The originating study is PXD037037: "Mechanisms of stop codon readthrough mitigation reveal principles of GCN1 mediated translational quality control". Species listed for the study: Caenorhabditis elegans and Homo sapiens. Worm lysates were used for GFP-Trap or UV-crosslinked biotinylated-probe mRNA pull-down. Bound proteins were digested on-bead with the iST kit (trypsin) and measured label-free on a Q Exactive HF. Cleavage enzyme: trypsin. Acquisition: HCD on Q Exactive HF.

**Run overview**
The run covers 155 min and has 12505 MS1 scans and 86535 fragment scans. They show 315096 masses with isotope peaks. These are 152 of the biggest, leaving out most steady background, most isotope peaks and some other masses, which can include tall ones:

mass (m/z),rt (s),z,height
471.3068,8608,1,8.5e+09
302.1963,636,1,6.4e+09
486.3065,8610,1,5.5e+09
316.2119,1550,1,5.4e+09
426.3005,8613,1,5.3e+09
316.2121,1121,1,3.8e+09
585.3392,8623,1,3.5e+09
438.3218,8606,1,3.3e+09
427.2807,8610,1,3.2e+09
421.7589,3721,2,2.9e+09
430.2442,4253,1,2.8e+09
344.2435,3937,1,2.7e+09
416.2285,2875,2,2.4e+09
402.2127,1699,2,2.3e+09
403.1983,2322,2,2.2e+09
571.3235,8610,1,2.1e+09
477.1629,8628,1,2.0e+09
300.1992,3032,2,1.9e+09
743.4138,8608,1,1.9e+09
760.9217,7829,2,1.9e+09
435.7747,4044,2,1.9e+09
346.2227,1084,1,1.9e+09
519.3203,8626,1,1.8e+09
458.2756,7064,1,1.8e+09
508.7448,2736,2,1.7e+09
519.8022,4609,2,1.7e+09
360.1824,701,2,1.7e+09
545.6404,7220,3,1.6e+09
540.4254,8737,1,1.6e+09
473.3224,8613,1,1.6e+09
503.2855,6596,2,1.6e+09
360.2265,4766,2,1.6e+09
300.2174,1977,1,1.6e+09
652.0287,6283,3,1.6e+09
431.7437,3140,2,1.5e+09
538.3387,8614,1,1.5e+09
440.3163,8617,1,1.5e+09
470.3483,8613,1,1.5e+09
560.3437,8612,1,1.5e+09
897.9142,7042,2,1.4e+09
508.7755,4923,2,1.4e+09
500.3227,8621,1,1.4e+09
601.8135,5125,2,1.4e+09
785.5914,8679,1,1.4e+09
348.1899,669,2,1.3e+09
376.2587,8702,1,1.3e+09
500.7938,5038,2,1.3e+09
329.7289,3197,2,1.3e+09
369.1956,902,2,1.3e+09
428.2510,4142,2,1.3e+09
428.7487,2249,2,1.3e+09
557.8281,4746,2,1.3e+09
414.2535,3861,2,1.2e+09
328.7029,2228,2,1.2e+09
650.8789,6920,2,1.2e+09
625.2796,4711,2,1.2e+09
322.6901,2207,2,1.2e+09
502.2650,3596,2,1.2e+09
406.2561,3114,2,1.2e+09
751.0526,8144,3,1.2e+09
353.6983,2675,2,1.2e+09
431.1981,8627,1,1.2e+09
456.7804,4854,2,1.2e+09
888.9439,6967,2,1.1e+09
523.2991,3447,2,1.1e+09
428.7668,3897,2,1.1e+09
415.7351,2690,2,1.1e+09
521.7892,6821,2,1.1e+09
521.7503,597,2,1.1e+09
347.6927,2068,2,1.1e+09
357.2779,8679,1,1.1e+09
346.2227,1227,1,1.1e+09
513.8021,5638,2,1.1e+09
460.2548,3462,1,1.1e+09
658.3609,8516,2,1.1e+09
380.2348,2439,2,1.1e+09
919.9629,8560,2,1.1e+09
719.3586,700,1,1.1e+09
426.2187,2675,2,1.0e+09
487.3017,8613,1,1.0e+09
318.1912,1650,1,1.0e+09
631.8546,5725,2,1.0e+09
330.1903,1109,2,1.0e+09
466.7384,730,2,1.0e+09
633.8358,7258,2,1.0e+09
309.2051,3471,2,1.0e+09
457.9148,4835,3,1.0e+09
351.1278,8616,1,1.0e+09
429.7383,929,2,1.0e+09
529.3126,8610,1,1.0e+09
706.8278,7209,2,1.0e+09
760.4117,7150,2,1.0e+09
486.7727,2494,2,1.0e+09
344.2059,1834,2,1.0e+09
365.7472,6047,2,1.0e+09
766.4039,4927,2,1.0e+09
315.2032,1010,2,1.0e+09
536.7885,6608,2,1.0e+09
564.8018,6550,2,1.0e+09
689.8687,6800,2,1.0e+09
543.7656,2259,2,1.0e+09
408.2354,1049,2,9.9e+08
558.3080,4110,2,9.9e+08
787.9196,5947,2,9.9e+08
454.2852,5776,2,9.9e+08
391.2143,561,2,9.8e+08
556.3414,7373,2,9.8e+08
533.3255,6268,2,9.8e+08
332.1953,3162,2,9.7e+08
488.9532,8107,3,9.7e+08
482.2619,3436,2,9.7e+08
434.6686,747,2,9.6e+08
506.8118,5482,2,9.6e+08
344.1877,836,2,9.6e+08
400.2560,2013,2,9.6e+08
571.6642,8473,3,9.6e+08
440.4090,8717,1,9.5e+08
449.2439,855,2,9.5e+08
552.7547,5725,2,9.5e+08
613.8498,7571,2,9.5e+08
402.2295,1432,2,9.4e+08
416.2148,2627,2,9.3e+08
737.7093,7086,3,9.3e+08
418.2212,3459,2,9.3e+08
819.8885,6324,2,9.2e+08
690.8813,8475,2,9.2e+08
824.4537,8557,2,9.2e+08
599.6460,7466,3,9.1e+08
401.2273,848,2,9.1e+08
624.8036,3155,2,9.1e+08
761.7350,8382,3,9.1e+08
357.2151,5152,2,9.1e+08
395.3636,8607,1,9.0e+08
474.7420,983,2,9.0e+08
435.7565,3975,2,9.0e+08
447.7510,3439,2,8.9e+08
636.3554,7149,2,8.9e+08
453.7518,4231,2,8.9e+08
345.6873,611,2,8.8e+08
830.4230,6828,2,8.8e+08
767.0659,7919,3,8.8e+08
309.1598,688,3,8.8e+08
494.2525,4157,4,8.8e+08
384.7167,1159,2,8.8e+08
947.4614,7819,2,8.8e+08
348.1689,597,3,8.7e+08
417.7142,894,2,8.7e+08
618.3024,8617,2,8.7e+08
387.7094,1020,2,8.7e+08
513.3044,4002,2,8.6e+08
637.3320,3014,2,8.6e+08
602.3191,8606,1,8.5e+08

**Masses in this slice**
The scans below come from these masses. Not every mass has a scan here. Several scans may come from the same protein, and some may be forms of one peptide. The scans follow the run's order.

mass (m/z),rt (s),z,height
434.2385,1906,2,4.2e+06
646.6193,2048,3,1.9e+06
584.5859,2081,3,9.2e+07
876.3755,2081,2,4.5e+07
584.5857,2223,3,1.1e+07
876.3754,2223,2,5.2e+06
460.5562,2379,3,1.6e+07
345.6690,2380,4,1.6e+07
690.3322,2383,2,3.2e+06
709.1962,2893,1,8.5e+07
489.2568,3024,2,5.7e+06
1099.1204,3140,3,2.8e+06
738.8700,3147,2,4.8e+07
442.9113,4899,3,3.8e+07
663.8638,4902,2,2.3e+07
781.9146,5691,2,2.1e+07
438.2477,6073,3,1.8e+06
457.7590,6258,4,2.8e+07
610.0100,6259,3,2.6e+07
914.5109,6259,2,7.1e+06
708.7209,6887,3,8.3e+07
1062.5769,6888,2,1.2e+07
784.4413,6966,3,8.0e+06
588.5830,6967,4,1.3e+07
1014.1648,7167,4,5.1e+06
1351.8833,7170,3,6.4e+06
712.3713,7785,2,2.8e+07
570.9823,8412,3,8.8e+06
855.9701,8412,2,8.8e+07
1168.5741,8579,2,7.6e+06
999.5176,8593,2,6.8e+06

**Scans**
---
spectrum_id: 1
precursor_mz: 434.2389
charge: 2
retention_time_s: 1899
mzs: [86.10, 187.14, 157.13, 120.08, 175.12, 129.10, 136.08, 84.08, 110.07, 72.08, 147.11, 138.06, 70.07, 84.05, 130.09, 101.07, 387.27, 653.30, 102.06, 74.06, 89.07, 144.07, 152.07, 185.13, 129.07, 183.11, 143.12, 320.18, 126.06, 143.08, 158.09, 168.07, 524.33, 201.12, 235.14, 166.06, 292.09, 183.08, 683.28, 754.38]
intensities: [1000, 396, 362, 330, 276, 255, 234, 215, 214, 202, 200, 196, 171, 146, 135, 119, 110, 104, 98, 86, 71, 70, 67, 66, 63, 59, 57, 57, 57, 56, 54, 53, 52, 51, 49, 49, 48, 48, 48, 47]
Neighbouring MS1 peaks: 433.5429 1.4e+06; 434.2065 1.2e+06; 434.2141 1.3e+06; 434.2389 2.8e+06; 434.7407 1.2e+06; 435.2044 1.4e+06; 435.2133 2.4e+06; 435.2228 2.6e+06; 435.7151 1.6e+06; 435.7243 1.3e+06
Proposed peptide: LDDHVIR - high, 99%
Protein: RRM domain-containing protein (rbm-34, Q95QL3)
Fragment matches:
y1 175.12
y3 387.27
y4 524.33
y5^2+ 320.18
y6 754.38
y1-17 158.09
a2 201.12
Imm-V 72.08
Imm-L/I 86.10
Imm-H 110.07

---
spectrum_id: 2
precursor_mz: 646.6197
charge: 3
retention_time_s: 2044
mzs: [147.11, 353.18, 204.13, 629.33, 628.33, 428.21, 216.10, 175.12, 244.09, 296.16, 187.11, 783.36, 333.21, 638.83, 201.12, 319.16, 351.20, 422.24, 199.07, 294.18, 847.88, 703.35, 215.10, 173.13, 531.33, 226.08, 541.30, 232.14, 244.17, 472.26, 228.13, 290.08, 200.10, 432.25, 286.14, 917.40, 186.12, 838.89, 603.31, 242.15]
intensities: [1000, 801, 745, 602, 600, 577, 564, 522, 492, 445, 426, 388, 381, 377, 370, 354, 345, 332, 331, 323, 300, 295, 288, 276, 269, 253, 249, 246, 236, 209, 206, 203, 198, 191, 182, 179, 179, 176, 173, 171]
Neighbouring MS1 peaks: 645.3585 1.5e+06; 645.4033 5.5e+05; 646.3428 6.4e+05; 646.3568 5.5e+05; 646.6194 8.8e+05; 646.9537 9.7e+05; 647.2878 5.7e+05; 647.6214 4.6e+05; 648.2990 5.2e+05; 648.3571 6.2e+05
Proposed peptide: NEEC(cam)EAEEERLSEK(cm)K - medium, 70% or NEEC(cam)EAEEERLSEKK(cm) - very low, 5% or another sequence or form - very low, 25%
Protein: Vitellogenin-2 (vit-2, P05690) (or a close relative), if the peptide is right
Fragment matches for the leading candidate:
y1 147.11
y2 333.21
y9^2+ 603.31
y10^2+ 638.83
y11^2+ 703.35
y12^2+ 783.36
y13^2+ 847.88
b2 244.09
y13-18^2+ 838.89
b2-18 226.08
a2 216.10

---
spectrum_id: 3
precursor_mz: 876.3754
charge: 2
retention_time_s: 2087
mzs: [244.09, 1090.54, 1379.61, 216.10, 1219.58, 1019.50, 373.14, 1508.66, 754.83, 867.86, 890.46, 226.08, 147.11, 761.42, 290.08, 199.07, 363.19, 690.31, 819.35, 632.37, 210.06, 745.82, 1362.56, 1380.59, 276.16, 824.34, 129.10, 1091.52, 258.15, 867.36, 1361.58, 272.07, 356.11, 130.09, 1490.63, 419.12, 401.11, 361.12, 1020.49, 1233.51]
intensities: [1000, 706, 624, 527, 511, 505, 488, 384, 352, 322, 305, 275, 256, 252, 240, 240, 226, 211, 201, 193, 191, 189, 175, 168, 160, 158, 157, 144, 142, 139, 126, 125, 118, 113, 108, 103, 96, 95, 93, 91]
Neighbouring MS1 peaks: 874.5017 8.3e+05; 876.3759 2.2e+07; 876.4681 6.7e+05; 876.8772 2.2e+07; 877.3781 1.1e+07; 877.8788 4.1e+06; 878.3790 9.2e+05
Proposed peptide: NEEC(cam)EAEEERLSEK - high, 99%
Protein: Vitellogenin-2 (vit-2, P05690) (or a close relative)
Fragment matches:
y1 147.11
y2 276.16
y3 363.19
y5 632.37
y6 761.42
y7 890.46
y8 1019.50
y9 1090.54
y10 1219.58
y11 1379.61
y11^2+ 690.31
y12 1508.66
y12^2+ 754.83
y13^2+ 819.35
b2 244.09
b3 373.14
y1-18 129.10
y1-17 130.09
y2-18 258.15
y12-18 1490.63
y12-18^2+ 745.82
b2-18 226.08
b3-17 356.11
a2 216.10
p-18^2+ 867.36
p-17^2+ 867.86
int EC(cam)-18 272.07
int EC(cam) 290.08
int C(cam)EA 361.12
int EEC(cam)-18 401.11
int EEC(cam) 419.12

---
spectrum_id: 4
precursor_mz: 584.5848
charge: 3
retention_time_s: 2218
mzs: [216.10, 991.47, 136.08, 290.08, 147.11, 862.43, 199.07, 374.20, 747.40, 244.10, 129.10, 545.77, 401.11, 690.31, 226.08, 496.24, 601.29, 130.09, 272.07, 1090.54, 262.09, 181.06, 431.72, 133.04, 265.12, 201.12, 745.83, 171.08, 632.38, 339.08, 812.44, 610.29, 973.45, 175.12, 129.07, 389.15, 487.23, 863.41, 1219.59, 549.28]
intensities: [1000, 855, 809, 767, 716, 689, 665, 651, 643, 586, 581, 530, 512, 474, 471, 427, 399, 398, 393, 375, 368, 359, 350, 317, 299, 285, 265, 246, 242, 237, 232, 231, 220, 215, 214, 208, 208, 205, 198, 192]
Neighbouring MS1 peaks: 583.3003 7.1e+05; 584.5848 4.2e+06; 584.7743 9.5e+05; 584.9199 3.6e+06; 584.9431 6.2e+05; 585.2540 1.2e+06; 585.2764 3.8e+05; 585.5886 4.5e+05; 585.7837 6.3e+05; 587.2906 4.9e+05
The same neutral mass as scan 3, at another charge, but 2 min later. Recurring here: scan 3's b2, y1, y5, y9, y10 and y11^2+.
Proposed peptide: NEEC(cam)EAEEERLSEK - fairly high, 90%
Protein: Vitellogenin-2 (vit-2, P05690) (or a close relative)
Fragment matches:
y1 147.11
y5 632.38
y9 1090.54
y9^2+ 545.77
y10 1219.59
y10^2+ 610.29
y11^2+ 690.31
b2 244.10
y1-18 129.10
y1-17 130.09
y10-18^2+ 601.29
y12-18^2+ 745.83
b2-18 226.08
a2 216.10
Imm-C(cam) 133.04

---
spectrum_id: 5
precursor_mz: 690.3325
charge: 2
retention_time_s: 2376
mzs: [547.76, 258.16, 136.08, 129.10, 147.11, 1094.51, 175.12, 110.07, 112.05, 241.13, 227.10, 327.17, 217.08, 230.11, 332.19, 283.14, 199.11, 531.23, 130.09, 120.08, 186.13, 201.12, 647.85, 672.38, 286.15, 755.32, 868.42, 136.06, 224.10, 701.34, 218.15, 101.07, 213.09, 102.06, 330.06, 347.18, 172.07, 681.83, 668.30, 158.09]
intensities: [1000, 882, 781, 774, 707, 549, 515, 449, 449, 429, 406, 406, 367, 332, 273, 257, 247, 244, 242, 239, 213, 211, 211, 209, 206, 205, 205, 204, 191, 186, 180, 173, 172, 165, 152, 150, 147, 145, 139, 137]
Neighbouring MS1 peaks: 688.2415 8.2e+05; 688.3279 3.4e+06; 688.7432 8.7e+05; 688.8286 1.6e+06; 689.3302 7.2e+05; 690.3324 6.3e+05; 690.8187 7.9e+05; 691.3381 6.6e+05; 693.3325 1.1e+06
Proposed peptide: WVPEISHHC(cam)SK - high, 99%
Protein: Cell division control protein 42 homolog (cdc-42, Q05062)
Fragment matches:
y1 147.11
y4 531.23
y5 668.30
y6 755.32
y7 868.42
y9 1094.51
y9^2+ 547.76
b2 286.15
y1-18 129.10
y1-17 130.09
a2 258.16
p-17^2+ 681.83
int PEISHH 701.34
Imm-E 102.06
Imm-H 110.07

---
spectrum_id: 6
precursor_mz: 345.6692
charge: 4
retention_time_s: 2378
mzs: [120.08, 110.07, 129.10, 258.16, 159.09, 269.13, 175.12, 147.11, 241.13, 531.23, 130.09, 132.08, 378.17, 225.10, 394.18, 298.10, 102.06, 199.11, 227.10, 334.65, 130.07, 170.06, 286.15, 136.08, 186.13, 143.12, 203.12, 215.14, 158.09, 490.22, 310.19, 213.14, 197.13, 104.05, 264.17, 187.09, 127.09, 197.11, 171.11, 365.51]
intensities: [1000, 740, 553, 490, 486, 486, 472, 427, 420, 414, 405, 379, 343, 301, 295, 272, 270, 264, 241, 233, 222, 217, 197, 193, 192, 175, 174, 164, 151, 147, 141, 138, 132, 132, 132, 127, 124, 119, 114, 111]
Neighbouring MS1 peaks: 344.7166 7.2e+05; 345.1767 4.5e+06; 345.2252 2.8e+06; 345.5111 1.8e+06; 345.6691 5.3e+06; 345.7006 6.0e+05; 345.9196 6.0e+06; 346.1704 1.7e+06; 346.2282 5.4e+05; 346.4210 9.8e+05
Same neutral mass as scan 5, at another charge and at about the same time. Shared peaks include that scan's b2, y1 and y4.
Proposed peptide: WVPEISHHC(cam)SK - high, 99%
Protein: Cell division control protein 42 homolog (cdc-42, Q05062)
Fragment matches:
y1 147.11
y3 394.18
y4 531.23
y5^2+ 334.65
y6^2+ 378.17
y9^3+ 365.51
b2 286.15
y1-18 129.10
y1-17 130.09
y8-18^2+ 490.22
a2 258.16
Imm-E 102.06
Imm-H 110.07
Imm-W 159.09

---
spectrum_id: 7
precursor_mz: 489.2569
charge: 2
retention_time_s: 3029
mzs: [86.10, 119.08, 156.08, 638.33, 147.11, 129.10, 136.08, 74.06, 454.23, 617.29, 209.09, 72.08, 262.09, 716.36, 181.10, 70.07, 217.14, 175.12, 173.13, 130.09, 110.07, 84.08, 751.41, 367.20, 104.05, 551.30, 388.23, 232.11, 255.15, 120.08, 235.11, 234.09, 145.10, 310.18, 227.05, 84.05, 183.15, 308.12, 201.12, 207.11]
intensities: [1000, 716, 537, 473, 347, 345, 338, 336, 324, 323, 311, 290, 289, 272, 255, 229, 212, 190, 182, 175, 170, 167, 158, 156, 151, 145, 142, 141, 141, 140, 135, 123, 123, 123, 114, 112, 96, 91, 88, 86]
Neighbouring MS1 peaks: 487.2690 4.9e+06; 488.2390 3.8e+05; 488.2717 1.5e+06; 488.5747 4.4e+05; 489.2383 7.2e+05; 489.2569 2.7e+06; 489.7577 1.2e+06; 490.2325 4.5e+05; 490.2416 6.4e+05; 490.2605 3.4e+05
Proposed peptide: no confident match

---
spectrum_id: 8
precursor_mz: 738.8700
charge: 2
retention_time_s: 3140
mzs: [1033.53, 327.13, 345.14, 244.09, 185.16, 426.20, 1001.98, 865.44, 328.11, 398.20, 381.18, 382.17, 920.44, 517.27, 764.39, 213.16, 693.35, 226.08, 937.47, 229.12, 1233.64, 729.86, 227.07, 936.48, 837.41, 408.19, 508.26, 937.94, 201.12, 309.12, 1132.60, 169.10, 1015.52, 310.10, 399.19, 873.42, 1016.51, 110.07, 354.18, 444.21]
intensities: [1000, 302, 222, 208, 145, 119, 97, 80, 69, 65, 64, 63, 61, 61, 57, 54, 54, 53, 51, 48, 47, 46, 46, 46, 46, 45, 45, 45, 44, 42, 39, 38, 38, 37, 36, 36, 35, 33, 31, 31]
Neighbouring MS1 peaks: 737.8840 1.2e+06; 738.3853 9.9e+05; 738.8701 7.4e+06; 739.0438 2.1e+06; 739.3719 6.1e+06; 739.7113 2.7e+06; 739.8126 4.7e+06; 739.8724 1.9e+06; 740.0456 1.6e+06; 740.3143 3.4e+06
Proposed peptide: QDTVPATASSSGSRL - high, 99%
Protein: Stomatin-1 (sto-1, Q19200)
Fragment matches:
y7 693.35
y8 764.39
y9 865.44
y10 936.48
y11 1033.53
y11^2+ 517.27
y12 1132.60
y13 1233.64
b2 244.09
b3 345.14
b4 444.21
y11-18 1015.52
y11-17 1016.51
y11-18^2+ 508.26
b2-18 226.08
b2-17 227.07
b3-18 327.13
b3-17 328.11
b4-18 426.20
p-18^2+ 729.86
int PA 169.10
int TV 201.12

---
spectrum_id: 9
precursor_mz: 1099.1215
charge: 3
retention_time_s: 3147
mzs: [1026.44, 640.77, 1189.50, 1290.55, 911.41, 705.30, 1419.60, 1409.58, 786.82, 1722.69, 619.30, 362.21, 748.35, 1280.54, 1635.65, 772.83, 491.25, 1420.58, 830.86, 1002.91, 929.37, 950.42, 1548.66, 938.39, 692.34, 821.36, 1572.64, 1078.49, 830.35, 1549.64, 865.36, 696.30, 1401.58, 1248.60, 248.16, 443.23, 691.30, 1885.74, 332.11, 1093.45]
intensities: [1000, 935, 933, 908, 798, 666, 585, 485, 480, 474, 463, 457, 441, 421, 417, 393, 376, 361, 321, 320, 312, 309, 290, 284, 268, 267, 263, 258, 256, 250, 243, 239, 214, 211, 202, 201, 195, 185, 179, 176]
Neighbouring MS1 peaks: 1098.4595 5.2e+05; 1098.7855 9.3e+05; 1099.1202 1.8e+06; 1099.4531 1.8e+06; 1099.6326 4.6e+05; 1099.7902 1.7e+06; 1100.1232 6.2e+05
Proposed peptide: KYERDEEQSDEYSSEETYDYEQENTK selected as M+1 - high, 99%
Protein: Vitellogenin-2 (vit-2, P05690)
Fragment matches:
y2 248.16
y3 362.21
y4 491.25
y5 619.30
y6 748.35
y7 911.41
y8 1026.44
y9 1189.50
y10 1290.55
y11 1419.60
y12 1548.66
y13 1635.65
y14 1722.69
y15 1885.74
b5 692.34
b7 950.42
b8 1078.49
b10 1280.54
b10^2+ 640.77
b11 1409.58
b11^2+ 705.30
b12 1572.64
b12^2+ 786.82
b13^2+ 830.35
b15^2+ 938.39
b16^2+ 1002.91
y11-18 1401.58
b11-18^2+ 696.30
b14-17^2+ 865.36
b15-18^2+ 929.37
int SDE 332.11

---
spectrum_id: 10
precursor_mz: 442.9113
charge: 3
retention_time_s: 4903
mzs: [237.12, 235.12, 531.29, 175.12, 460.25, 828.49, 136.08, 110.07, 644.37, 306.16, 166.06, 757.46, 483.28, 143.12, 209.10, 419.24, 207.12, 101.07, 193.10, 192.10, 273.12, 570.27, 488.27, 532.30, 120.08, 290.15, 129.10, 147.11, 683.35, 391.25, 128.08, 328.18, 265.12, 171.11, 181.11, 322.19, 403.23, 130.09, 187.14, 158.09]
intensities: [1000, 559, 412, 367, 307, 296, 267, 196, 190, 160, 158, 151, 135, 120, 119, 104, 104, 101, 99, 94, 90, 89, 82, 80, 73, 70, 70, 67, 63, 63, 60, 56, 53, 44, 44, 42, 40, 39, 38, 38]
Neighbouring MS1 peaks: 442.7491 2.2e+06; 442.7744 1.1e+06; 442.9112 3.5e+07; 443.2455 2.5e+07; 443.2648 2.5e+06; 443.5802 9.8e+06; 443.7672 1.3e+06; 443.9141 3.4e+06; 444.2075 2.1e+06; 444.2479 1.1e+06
Proposed peptide: TYPHAIIAGIDR - high, 99%
Protein: Large ribosomal subunit protein eL27 (rpl-27, P91914)
Fragment matches:
y1 175.12
y2 290.15
y3 403.23
y4 460.25
y5 531.29
y6 644.37
y7 757.46
y8 828.49
y9^2+ 483.28
b2 265.12
b5 570.27
b6 683.35
y1-17 158.09
y2-17 273.12
a2 237.12
int GI-28 143.12
int GI 171.11
int HA-28 181.11
int PH-28 207.12
int HA 209.10
int PH 235.12
int PHA 306.16
int HAI 322.19
int PHAI 419.24
Imm-H 110.07
Imm-Y 136.08

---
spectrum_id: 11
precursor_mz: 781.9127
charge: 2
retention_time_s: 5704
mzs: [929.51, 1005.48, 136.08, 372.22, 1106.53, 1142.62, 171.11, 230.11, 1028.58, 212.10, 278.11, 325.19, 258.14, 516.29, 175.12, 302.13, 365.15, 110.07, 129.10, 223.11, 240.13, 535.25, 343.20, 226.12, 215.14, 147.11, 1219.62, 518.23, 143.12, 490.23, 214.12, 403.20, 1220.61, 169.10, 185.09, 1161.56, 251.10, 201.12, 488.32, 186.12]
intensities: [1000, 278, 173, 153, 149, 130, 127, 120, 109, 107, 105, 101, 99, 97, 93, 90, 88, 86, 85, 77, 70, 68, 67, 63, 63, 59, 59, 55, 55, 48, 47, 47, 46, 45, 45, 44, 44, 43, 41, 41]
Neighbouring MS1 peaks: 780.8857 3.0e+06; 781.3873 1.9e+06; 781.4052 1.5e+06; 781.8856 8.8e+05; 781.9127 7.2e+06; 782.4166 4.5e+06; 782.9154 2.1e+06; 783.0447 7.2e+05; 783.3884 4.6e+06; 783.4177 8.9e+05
Proposed peptide: VASYNVPSQEILSR - high, 99%
Protein: Stomatin-1 (sto-1, Q19200)
Fragment matches:
y1 175.12
y4 488.32
y8 929.51
y9 1028.58
y10 1142.62
b2 171.11
b3 258.14
b5 535.25
b3-18 240.13
b4-18 403.20
b5-17 518.23
a2 143.12
int PS 185.09
int NV-28 186.12
int LS 201.12
int NV 214.12
int SY-28 223.11
int SY 251.10
int YN 278.11
int SYN 365.15
Imm-Y 136.08

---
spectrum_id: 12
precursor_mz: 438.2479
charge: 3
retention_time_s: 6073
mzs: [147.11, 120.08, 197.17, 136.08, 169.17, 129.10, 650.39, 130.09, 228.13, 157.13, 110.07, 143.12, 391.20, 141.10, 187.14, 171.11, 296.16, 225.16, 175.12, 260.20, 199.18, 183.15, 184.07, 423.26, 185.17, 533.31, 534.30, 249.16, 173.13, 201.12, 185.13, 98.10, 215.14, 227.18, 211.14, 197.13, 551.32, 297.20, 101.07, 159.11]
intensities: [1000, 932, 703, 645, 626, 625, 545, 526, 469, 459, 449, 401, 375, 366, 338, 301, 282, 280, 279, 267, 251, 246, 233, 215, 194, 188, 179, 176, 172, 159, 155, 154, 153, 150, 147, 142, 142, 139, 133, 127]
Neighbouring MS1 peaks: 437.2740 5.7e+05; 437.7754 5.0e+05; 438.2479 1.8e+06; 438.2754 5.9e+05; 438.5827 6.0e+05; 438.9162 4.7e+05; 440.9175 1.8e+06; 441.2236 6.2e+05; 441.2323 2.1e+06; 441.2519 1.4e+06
Proposed peptide: LAPTLAHLDFSK - low, 60% or another sequence or form - low, 40%
Protein: Calponin-homology (CH) domain-containing protein (lrch-1, Q17989), if the peptide is right
Fragment matches:
y1 147.11
b2 185.13
y1-18 129.10
y1-17 130.09
y5-18^2+ 296.16
a2 157.13
Imm-H 110.07
Imm-F 120.08

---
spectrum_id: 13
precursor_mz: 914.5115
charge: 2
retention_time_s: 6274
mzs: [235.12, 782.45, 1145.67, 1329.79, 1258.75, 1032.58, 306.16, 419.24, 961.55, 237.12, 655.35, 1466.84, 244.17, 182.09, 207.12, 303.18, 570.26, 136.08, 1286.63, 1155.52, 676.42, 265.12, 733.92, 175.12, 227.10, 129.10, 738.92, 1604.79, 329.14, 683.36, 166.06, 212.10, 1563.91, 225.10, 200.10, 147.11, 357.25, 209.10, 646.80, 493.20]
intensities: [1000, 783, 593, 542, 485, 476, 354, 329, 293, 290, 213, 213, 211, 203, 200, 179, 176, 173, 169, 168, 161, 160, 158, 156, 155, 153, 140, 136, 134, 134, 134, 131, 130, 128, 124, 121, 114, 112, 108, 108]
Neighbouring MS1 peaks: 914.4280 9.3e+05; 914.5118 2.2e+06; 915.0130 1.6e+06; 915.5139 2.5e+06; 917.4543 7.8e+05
Relative to scan 10, this peptide measures about 501.30 Da heavier. The peaks in common include that scan's b2, b5 and b6. Shifted by that mass: that scan's y4 to 961.55 (y8 here), y5 to 1032.58 (y9 here), y6 to 1145.67 (y10 here), y7 to 1258.75 (y11 here), y8 to 1329.79 (y12 here).
Proposed peptide: TYPHAIIAGIDRYPLK - high, 99%
Protein: Large ribosomal subunit protein eL27 (rpl-27, P91914)
Fragment matches:
y1 147.11
y3 357.25
y8 961.55
y9 1032.58
y10 1145.67
y11 1258.75
y12 1329.79
y13 1466.84
y13^2+ 733.92
y14 1563.91
y14^2+ 782.45
b2 265.12
b5 570.26
b6 683.36
y1-18 129.10
a2 237.12
int PH-28 207.12
int HA 209.10
int PH 235.12
int PHA 306.16
int PHAI 419.24
Imm-Y 136.08

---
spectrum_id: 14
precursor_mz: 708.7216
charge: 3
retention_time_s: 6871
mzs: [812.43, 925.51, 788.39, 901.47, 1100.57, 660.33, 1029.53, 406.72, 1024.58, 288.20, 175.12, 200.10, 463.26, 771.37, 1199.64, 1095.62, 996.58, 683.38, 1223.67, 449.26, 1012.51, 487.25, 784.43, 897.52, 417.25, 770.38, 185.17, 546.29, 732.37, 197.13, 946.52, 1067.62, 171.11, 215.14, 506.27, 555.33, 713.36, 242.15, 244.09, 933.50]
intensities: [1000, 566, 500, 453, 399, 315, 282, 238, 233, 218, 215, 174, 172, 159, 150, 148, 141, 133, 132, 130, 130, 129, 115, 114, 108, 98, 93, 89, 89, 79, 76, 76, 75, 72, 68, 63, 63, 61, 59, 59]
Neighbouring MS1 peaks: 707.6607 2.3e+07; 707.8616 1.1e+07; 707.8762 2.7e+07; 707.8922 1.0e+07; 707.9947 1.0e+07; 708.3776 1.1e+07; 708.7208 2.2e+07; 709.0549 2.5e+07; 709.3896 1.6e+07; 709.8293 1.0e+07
Proposed peptide: VIRGEQEIVAQLQNEEIR - high, 99%
Protein: Vitellogenin-2 (vit-2, P05690) (or a close relative)
Fragment matches:
y1 175.12
y2 288.20
y3 417.25
y4 546.29
y5 660.33
y6 788.39
y7 901.47
y8 1029.53
y9 1100.57
y10 1199.64
b5 555.33
b6 683.38
b7 812.43
b7^2+ 406.72
b8 925.51
b8^2+ 463.26
b9 1024.58
b10 1095.62
b11 1223.67
y6-18 770.38
y6-17 771.37
y8-17 1012.51
y8-18^2+ 506.27
a2 185.17
a7 784.43
a8 897.52
a9 996.58
a10 1067.62
int VA 171.11
int AQ 200.10
int QL 242.15
int NE 244.09

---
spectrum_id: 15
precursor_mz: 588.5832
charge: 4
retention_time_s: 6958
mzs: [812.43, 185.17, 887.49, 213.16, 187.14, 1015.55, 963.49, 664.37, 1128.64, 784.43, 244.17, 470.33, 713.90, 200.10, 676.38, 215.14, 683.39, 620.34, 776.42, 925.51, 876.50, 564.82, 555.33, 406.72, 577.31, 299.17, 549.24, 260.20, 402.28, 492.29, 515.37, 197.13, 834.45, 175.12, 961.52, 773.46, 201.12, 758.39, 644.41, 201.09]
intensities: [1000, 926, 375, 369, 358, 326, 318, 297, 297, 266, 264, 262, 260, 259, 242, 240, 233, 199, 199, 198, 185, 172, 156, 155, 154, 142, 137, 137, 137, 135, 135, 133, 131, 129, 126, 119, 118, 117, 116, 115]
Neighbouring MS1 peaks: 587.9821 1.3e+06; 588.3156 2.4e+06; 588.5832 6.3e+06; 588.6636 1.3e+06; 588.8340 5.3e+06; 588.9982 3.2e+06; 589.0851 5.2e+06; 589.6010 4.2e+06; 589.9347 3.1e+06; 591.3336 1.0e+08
Compared with scan 14, this peptide measures about 227.16 Da heavier. Recurring here: that scan's b5, b6, b7, b7^2+ and b8. Moved by the same mass: scan 14's y1 to 402.28 (y3 here), y2 to 515.37 (y4 here), y3 to 644.41 (y5 here), y4 to 773.46 (y6 here), y5 to 887.49 (y7 here).
Proposed peptide: VIRGEQEIVAQLQNEEIRVK - high, 99%
Protein: Vitellogenin-2 (vit-2, P05690) (or a close relative)
Fragment matches:
y3 402.28
y4 515.37
y5 644.41
y6 773.46
y7 887.49
y8 1015.55
y9 1128.64
y9^2+ 564.82
y11^2+ 664.37
y12^2+ 713.90
b2 213.16
b5 555.33
b6 683.39
b7 812.43
b7^2+ 406.72
b8 925.51
y10-17^2+ 620.34
a2 185.17
p^3+ 784.43
int AQ 200.10
int VAQ 299.17

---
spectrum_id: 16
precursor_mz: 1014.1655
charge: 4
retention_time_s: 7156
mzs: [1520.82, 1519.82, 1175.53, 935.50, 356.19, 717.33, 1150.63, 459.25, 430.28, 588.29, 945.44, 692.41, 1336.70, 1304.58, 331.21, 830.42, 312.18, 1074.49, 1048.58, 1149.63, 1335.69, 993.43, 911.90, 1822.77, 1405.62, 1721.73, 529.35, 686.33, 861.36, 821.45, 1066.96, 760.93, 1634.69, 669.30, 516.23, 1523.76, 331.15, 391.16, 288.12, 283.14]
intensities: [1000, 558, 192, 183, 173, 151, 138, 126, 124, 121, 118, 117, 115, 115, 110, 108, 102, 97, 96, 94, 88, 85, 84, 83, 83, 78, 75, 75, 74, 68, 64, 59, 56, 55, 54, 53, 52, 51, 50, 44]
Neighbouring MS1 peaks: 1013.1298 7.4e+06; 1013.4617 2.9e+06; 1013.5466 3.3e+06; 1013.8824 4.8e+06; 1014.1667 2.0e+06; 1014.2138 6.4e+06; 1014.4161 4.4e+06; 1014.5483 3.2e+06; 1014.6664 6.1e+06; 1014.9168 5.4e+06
Proposed peptide: NQLC(cam)GLC(cam)GNNDDESTNEFYTSDNTETEDIEEFHR - high, 99%
Protein: Vitellogenin-2 (vit-2, P05690)
Fragment matches:
y2 312.18
y3 459.25
y4 588.29
y5 717.33
y6 830.42
y7 945.44
y8 1074.49
y9 1175.53
y10 1304.58
y11 1405.62
y13 1634.69
y14 1721.73
y14^2+ 861.36
y15 1822.77
y15^2+ 911.90
y16^2+ 993.43
y17^2+ 1066.96
b3 356.19
b4 516.23
b6 686.33
b6-17 669.30
int LC(cam)G 331.15
int NEF 391.16

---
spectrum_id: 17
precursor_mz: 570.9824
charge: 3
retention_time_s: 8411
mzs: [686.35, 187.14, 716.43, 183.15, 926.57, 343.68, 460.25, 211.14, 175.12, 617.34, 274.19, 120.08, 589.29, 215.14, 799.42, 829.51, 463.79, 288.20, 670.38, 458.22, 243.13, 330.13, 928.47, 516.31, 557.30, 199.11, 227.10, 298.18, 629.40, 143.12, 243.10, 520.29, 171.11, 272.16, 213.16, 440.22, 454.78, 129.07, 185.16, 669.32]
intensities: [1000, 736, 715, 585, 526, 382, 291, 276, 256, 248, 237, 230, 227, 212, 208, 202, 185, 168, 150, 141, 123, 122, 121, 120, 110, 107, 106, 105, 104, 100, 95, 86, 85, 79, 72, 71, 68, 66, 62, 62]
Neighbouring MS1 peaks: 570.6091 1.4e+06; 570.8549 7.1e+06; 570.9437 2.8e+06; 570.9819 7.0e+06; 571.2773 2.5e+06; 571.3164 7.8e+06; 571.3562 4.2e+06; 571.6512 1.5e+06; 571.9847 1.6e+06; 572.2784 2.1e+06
Proposed peptide: LGESAIVIELPEGEVR - high, 99%
Protein: Vitellogenin-2 (vit-2, P05690)
Fragment matches:
y1 175.12
y2 274.19
y4 460.25
y5 589.29
y6 686.35
y6^2+ 343.68
y7 799.42
y8 928.47
b2 171.11
b5 458.22
b7 670.38
y6-17 669.32
b5-18 440.22
a2 143.12
a3 272.16
Likely also present: TIPLSIVELR/2 at m/z 570.85, with b2 215.14, y2 288.20, y4 516.31, y5 629.40, y6 716.43, y7 829.51, y8 926.57

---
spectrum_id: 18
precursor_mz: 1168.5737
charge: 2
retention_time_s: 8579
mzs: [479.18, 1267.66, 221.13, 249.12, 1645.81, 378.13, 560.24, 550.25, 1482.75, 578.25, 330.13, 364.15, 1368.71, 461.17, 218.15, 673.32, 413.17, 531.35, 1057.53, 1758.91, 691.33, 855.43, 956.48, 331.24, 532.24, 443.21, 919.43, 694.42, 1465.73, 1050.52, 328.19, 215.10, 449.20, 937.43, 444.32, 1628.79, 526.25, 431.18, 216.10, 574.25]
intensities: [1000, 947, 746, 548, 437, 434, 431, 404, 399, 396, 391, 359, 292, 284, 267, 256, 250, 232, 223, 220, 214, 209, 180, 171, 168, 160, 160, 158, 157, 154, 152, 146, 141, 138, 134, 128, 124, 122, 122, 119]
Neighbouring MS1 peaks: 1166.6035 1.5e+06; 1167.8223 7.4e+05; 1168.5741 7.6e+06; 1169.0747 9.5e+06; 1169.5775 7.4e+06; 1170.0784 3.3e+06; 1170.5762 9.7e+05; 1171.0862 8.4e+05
Proposed peptide: not identified

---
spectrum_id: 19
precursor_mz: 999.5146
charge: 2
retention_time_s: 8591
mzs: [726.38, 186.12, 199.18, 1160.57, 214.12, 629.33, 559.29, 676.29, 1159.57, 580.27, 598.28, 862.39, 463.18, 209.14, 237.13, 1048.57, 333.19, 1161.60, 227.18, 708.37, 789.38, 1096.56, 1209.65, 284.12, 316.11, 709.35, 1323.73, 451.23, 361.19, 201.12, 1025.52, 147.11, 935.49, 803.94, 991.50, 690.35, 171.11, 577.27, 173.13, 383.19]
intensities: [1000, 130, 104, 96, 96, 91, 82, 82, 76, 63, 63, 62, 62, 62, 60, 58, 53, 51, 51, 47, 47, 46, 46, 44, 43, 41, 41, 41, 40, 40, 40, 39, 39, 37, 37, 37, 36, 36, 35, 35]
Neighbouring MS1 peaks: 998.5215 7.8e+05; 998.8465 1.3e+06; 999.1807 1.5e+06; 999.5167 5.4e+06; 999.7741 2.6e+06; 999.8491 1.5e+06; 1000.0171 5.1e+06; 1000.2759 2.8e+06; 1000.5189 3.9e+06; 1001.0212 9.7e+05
Proposed peptide: NVFDEAILAALDPPQQEK - high, 99%
Protein: Cell division control protein 42 homolog (cdc-42, Q05062)
Fragment matches:
y1 147.11
y5 629.33
y6 726.38
y9 1025.52
y10 1096.56
y11 1209.65
b2 214.12
b3 361.19
b6 676.29
b7 789.38
y6-18 708.37
y6-17 709.35
a2 186.12
a3 333.19
int IL-28 199.18
int IL 227.18
int DEA 316.11
int PPQQ 451.23
int FDEA 463.18
int PPQQE 580.27

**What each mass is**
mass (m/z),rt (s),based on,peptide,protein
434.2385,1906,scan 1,LDDHVIR,rbm-34
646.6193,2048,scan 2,NEEC(cam)EAEEERLSEK(cm)K (uncertain),"vit-2 (or a close relative), if the peptide is right"
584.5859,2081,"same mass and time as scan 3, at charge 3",NEEC(cam)EAEEERLSEK,vit-2 (or a close relative)
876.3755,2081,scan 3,NEEC(cam)EAEEERLSEK,vit-2 (or a close relative)
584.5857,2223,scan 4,NEEC(cam)EAEEERLSEK,vit-2 (or a close relative)
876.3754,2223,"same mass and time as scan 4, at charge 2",NEEC(cam)EAEEERLSEK,vit-2 (or a close relative)
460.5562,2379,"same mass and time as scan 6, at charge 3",WVPEISHHC(cam)SK,cdc-42
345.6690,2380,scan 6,WVPEISHHC(cam)SK,cdc-42
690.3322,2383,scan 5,WVPEISHHC(cam)SK,cdc-42
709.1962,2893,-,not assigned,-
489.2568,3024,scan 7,not assigned,-
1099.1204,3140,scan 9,KYERDEEQSDEYSSEETYDYEQENTK selected as M+1,vit-2
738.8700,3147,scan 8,QDTVPATASSSGSRL,sto-1
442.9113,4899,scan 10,TYPHAIIAGIDR,rpl-27
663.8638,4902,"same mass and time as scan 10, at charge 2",TYPHAIIAGIDR,rpl-27
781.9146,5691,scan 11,VASYNVPSQEILSR,sto-1
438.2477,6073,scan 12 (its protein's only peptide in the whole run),LAPTLAHLDFSK (uncertain),"lrch-1, if the peptide is right (rests on one peptide)"
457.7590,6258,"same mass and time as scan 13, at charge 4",TYPHAIIAGIDRYPLK,rpl-27
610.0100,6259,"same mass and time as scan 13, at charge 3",TYPHAIIAGIDRYPLK,rpl-27
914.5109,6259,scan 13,TYPHAIIAGIDRYPLK,rpl-27
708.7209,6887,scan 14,VIRGEQEIVAQLQNEEIR,vit-2 (or a close relative)
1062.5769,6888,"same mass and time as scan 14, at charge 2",VIRGEQEIVAQLQNEEIR,vit-2 (or a close relative)
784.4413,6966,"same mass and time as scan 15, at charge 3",VIRGEQEIVAQLQNEEIRVK,vit-2 (or a close relative)
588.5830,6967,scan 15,VIRGEQEIVAQLQNEEIRVK,vit-2 (or a close relative)
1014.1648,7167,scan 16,NQLC(cam)GLC(cam)GNNDDESTNEFYTSDNTETEDIEEFHR,vit-2
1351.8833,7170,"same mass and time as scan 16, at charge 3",NQLC(cam)GLC(cam)GNNDDESTNEFYTSDNTETEDIEEFHR,vit-2
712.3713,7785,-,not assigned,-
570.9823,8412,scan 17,LGESAIVIELPEGEVR,vit-2
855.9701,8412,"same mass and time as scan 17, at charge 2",LGESAIVIELPEGEVR,vit-2
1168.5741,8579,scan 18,not assigned,-
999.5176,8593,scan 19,NVFDEAILAALDPPQQEK,cdc-42

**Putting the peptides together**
- Scans 3, 4, 9, 14, 15, 16 and 17: 6 peptides of Vitellogenin-2 (vit-2, P05690). These scans cover residues 1364-1383, 1402-1417, 1434-1467, 1473-1486 and 1491-1516 of its 1613 residues. 3 of the peptides could also come from a close relative. Scan 2 may belong here too.
- Scans 5, 6 and 19: 2 peptides of Cell division control protein 42 homolog (cdc-42, Q05062). These scans cover residues 97-107 and 167-184 of its 191 residues.
- Scans 8 and 11: 2 peptides of Stomatin-1 (sto-1, Q19200). These scans cover residues 107-120 and 316-330 of its 330 residues.
- Scans 10 and 13: 2 peptides of Large ribosomal subunit protein eL27 (rpl-27, P91914). These scans cover residues 37-52 of its 136 residues.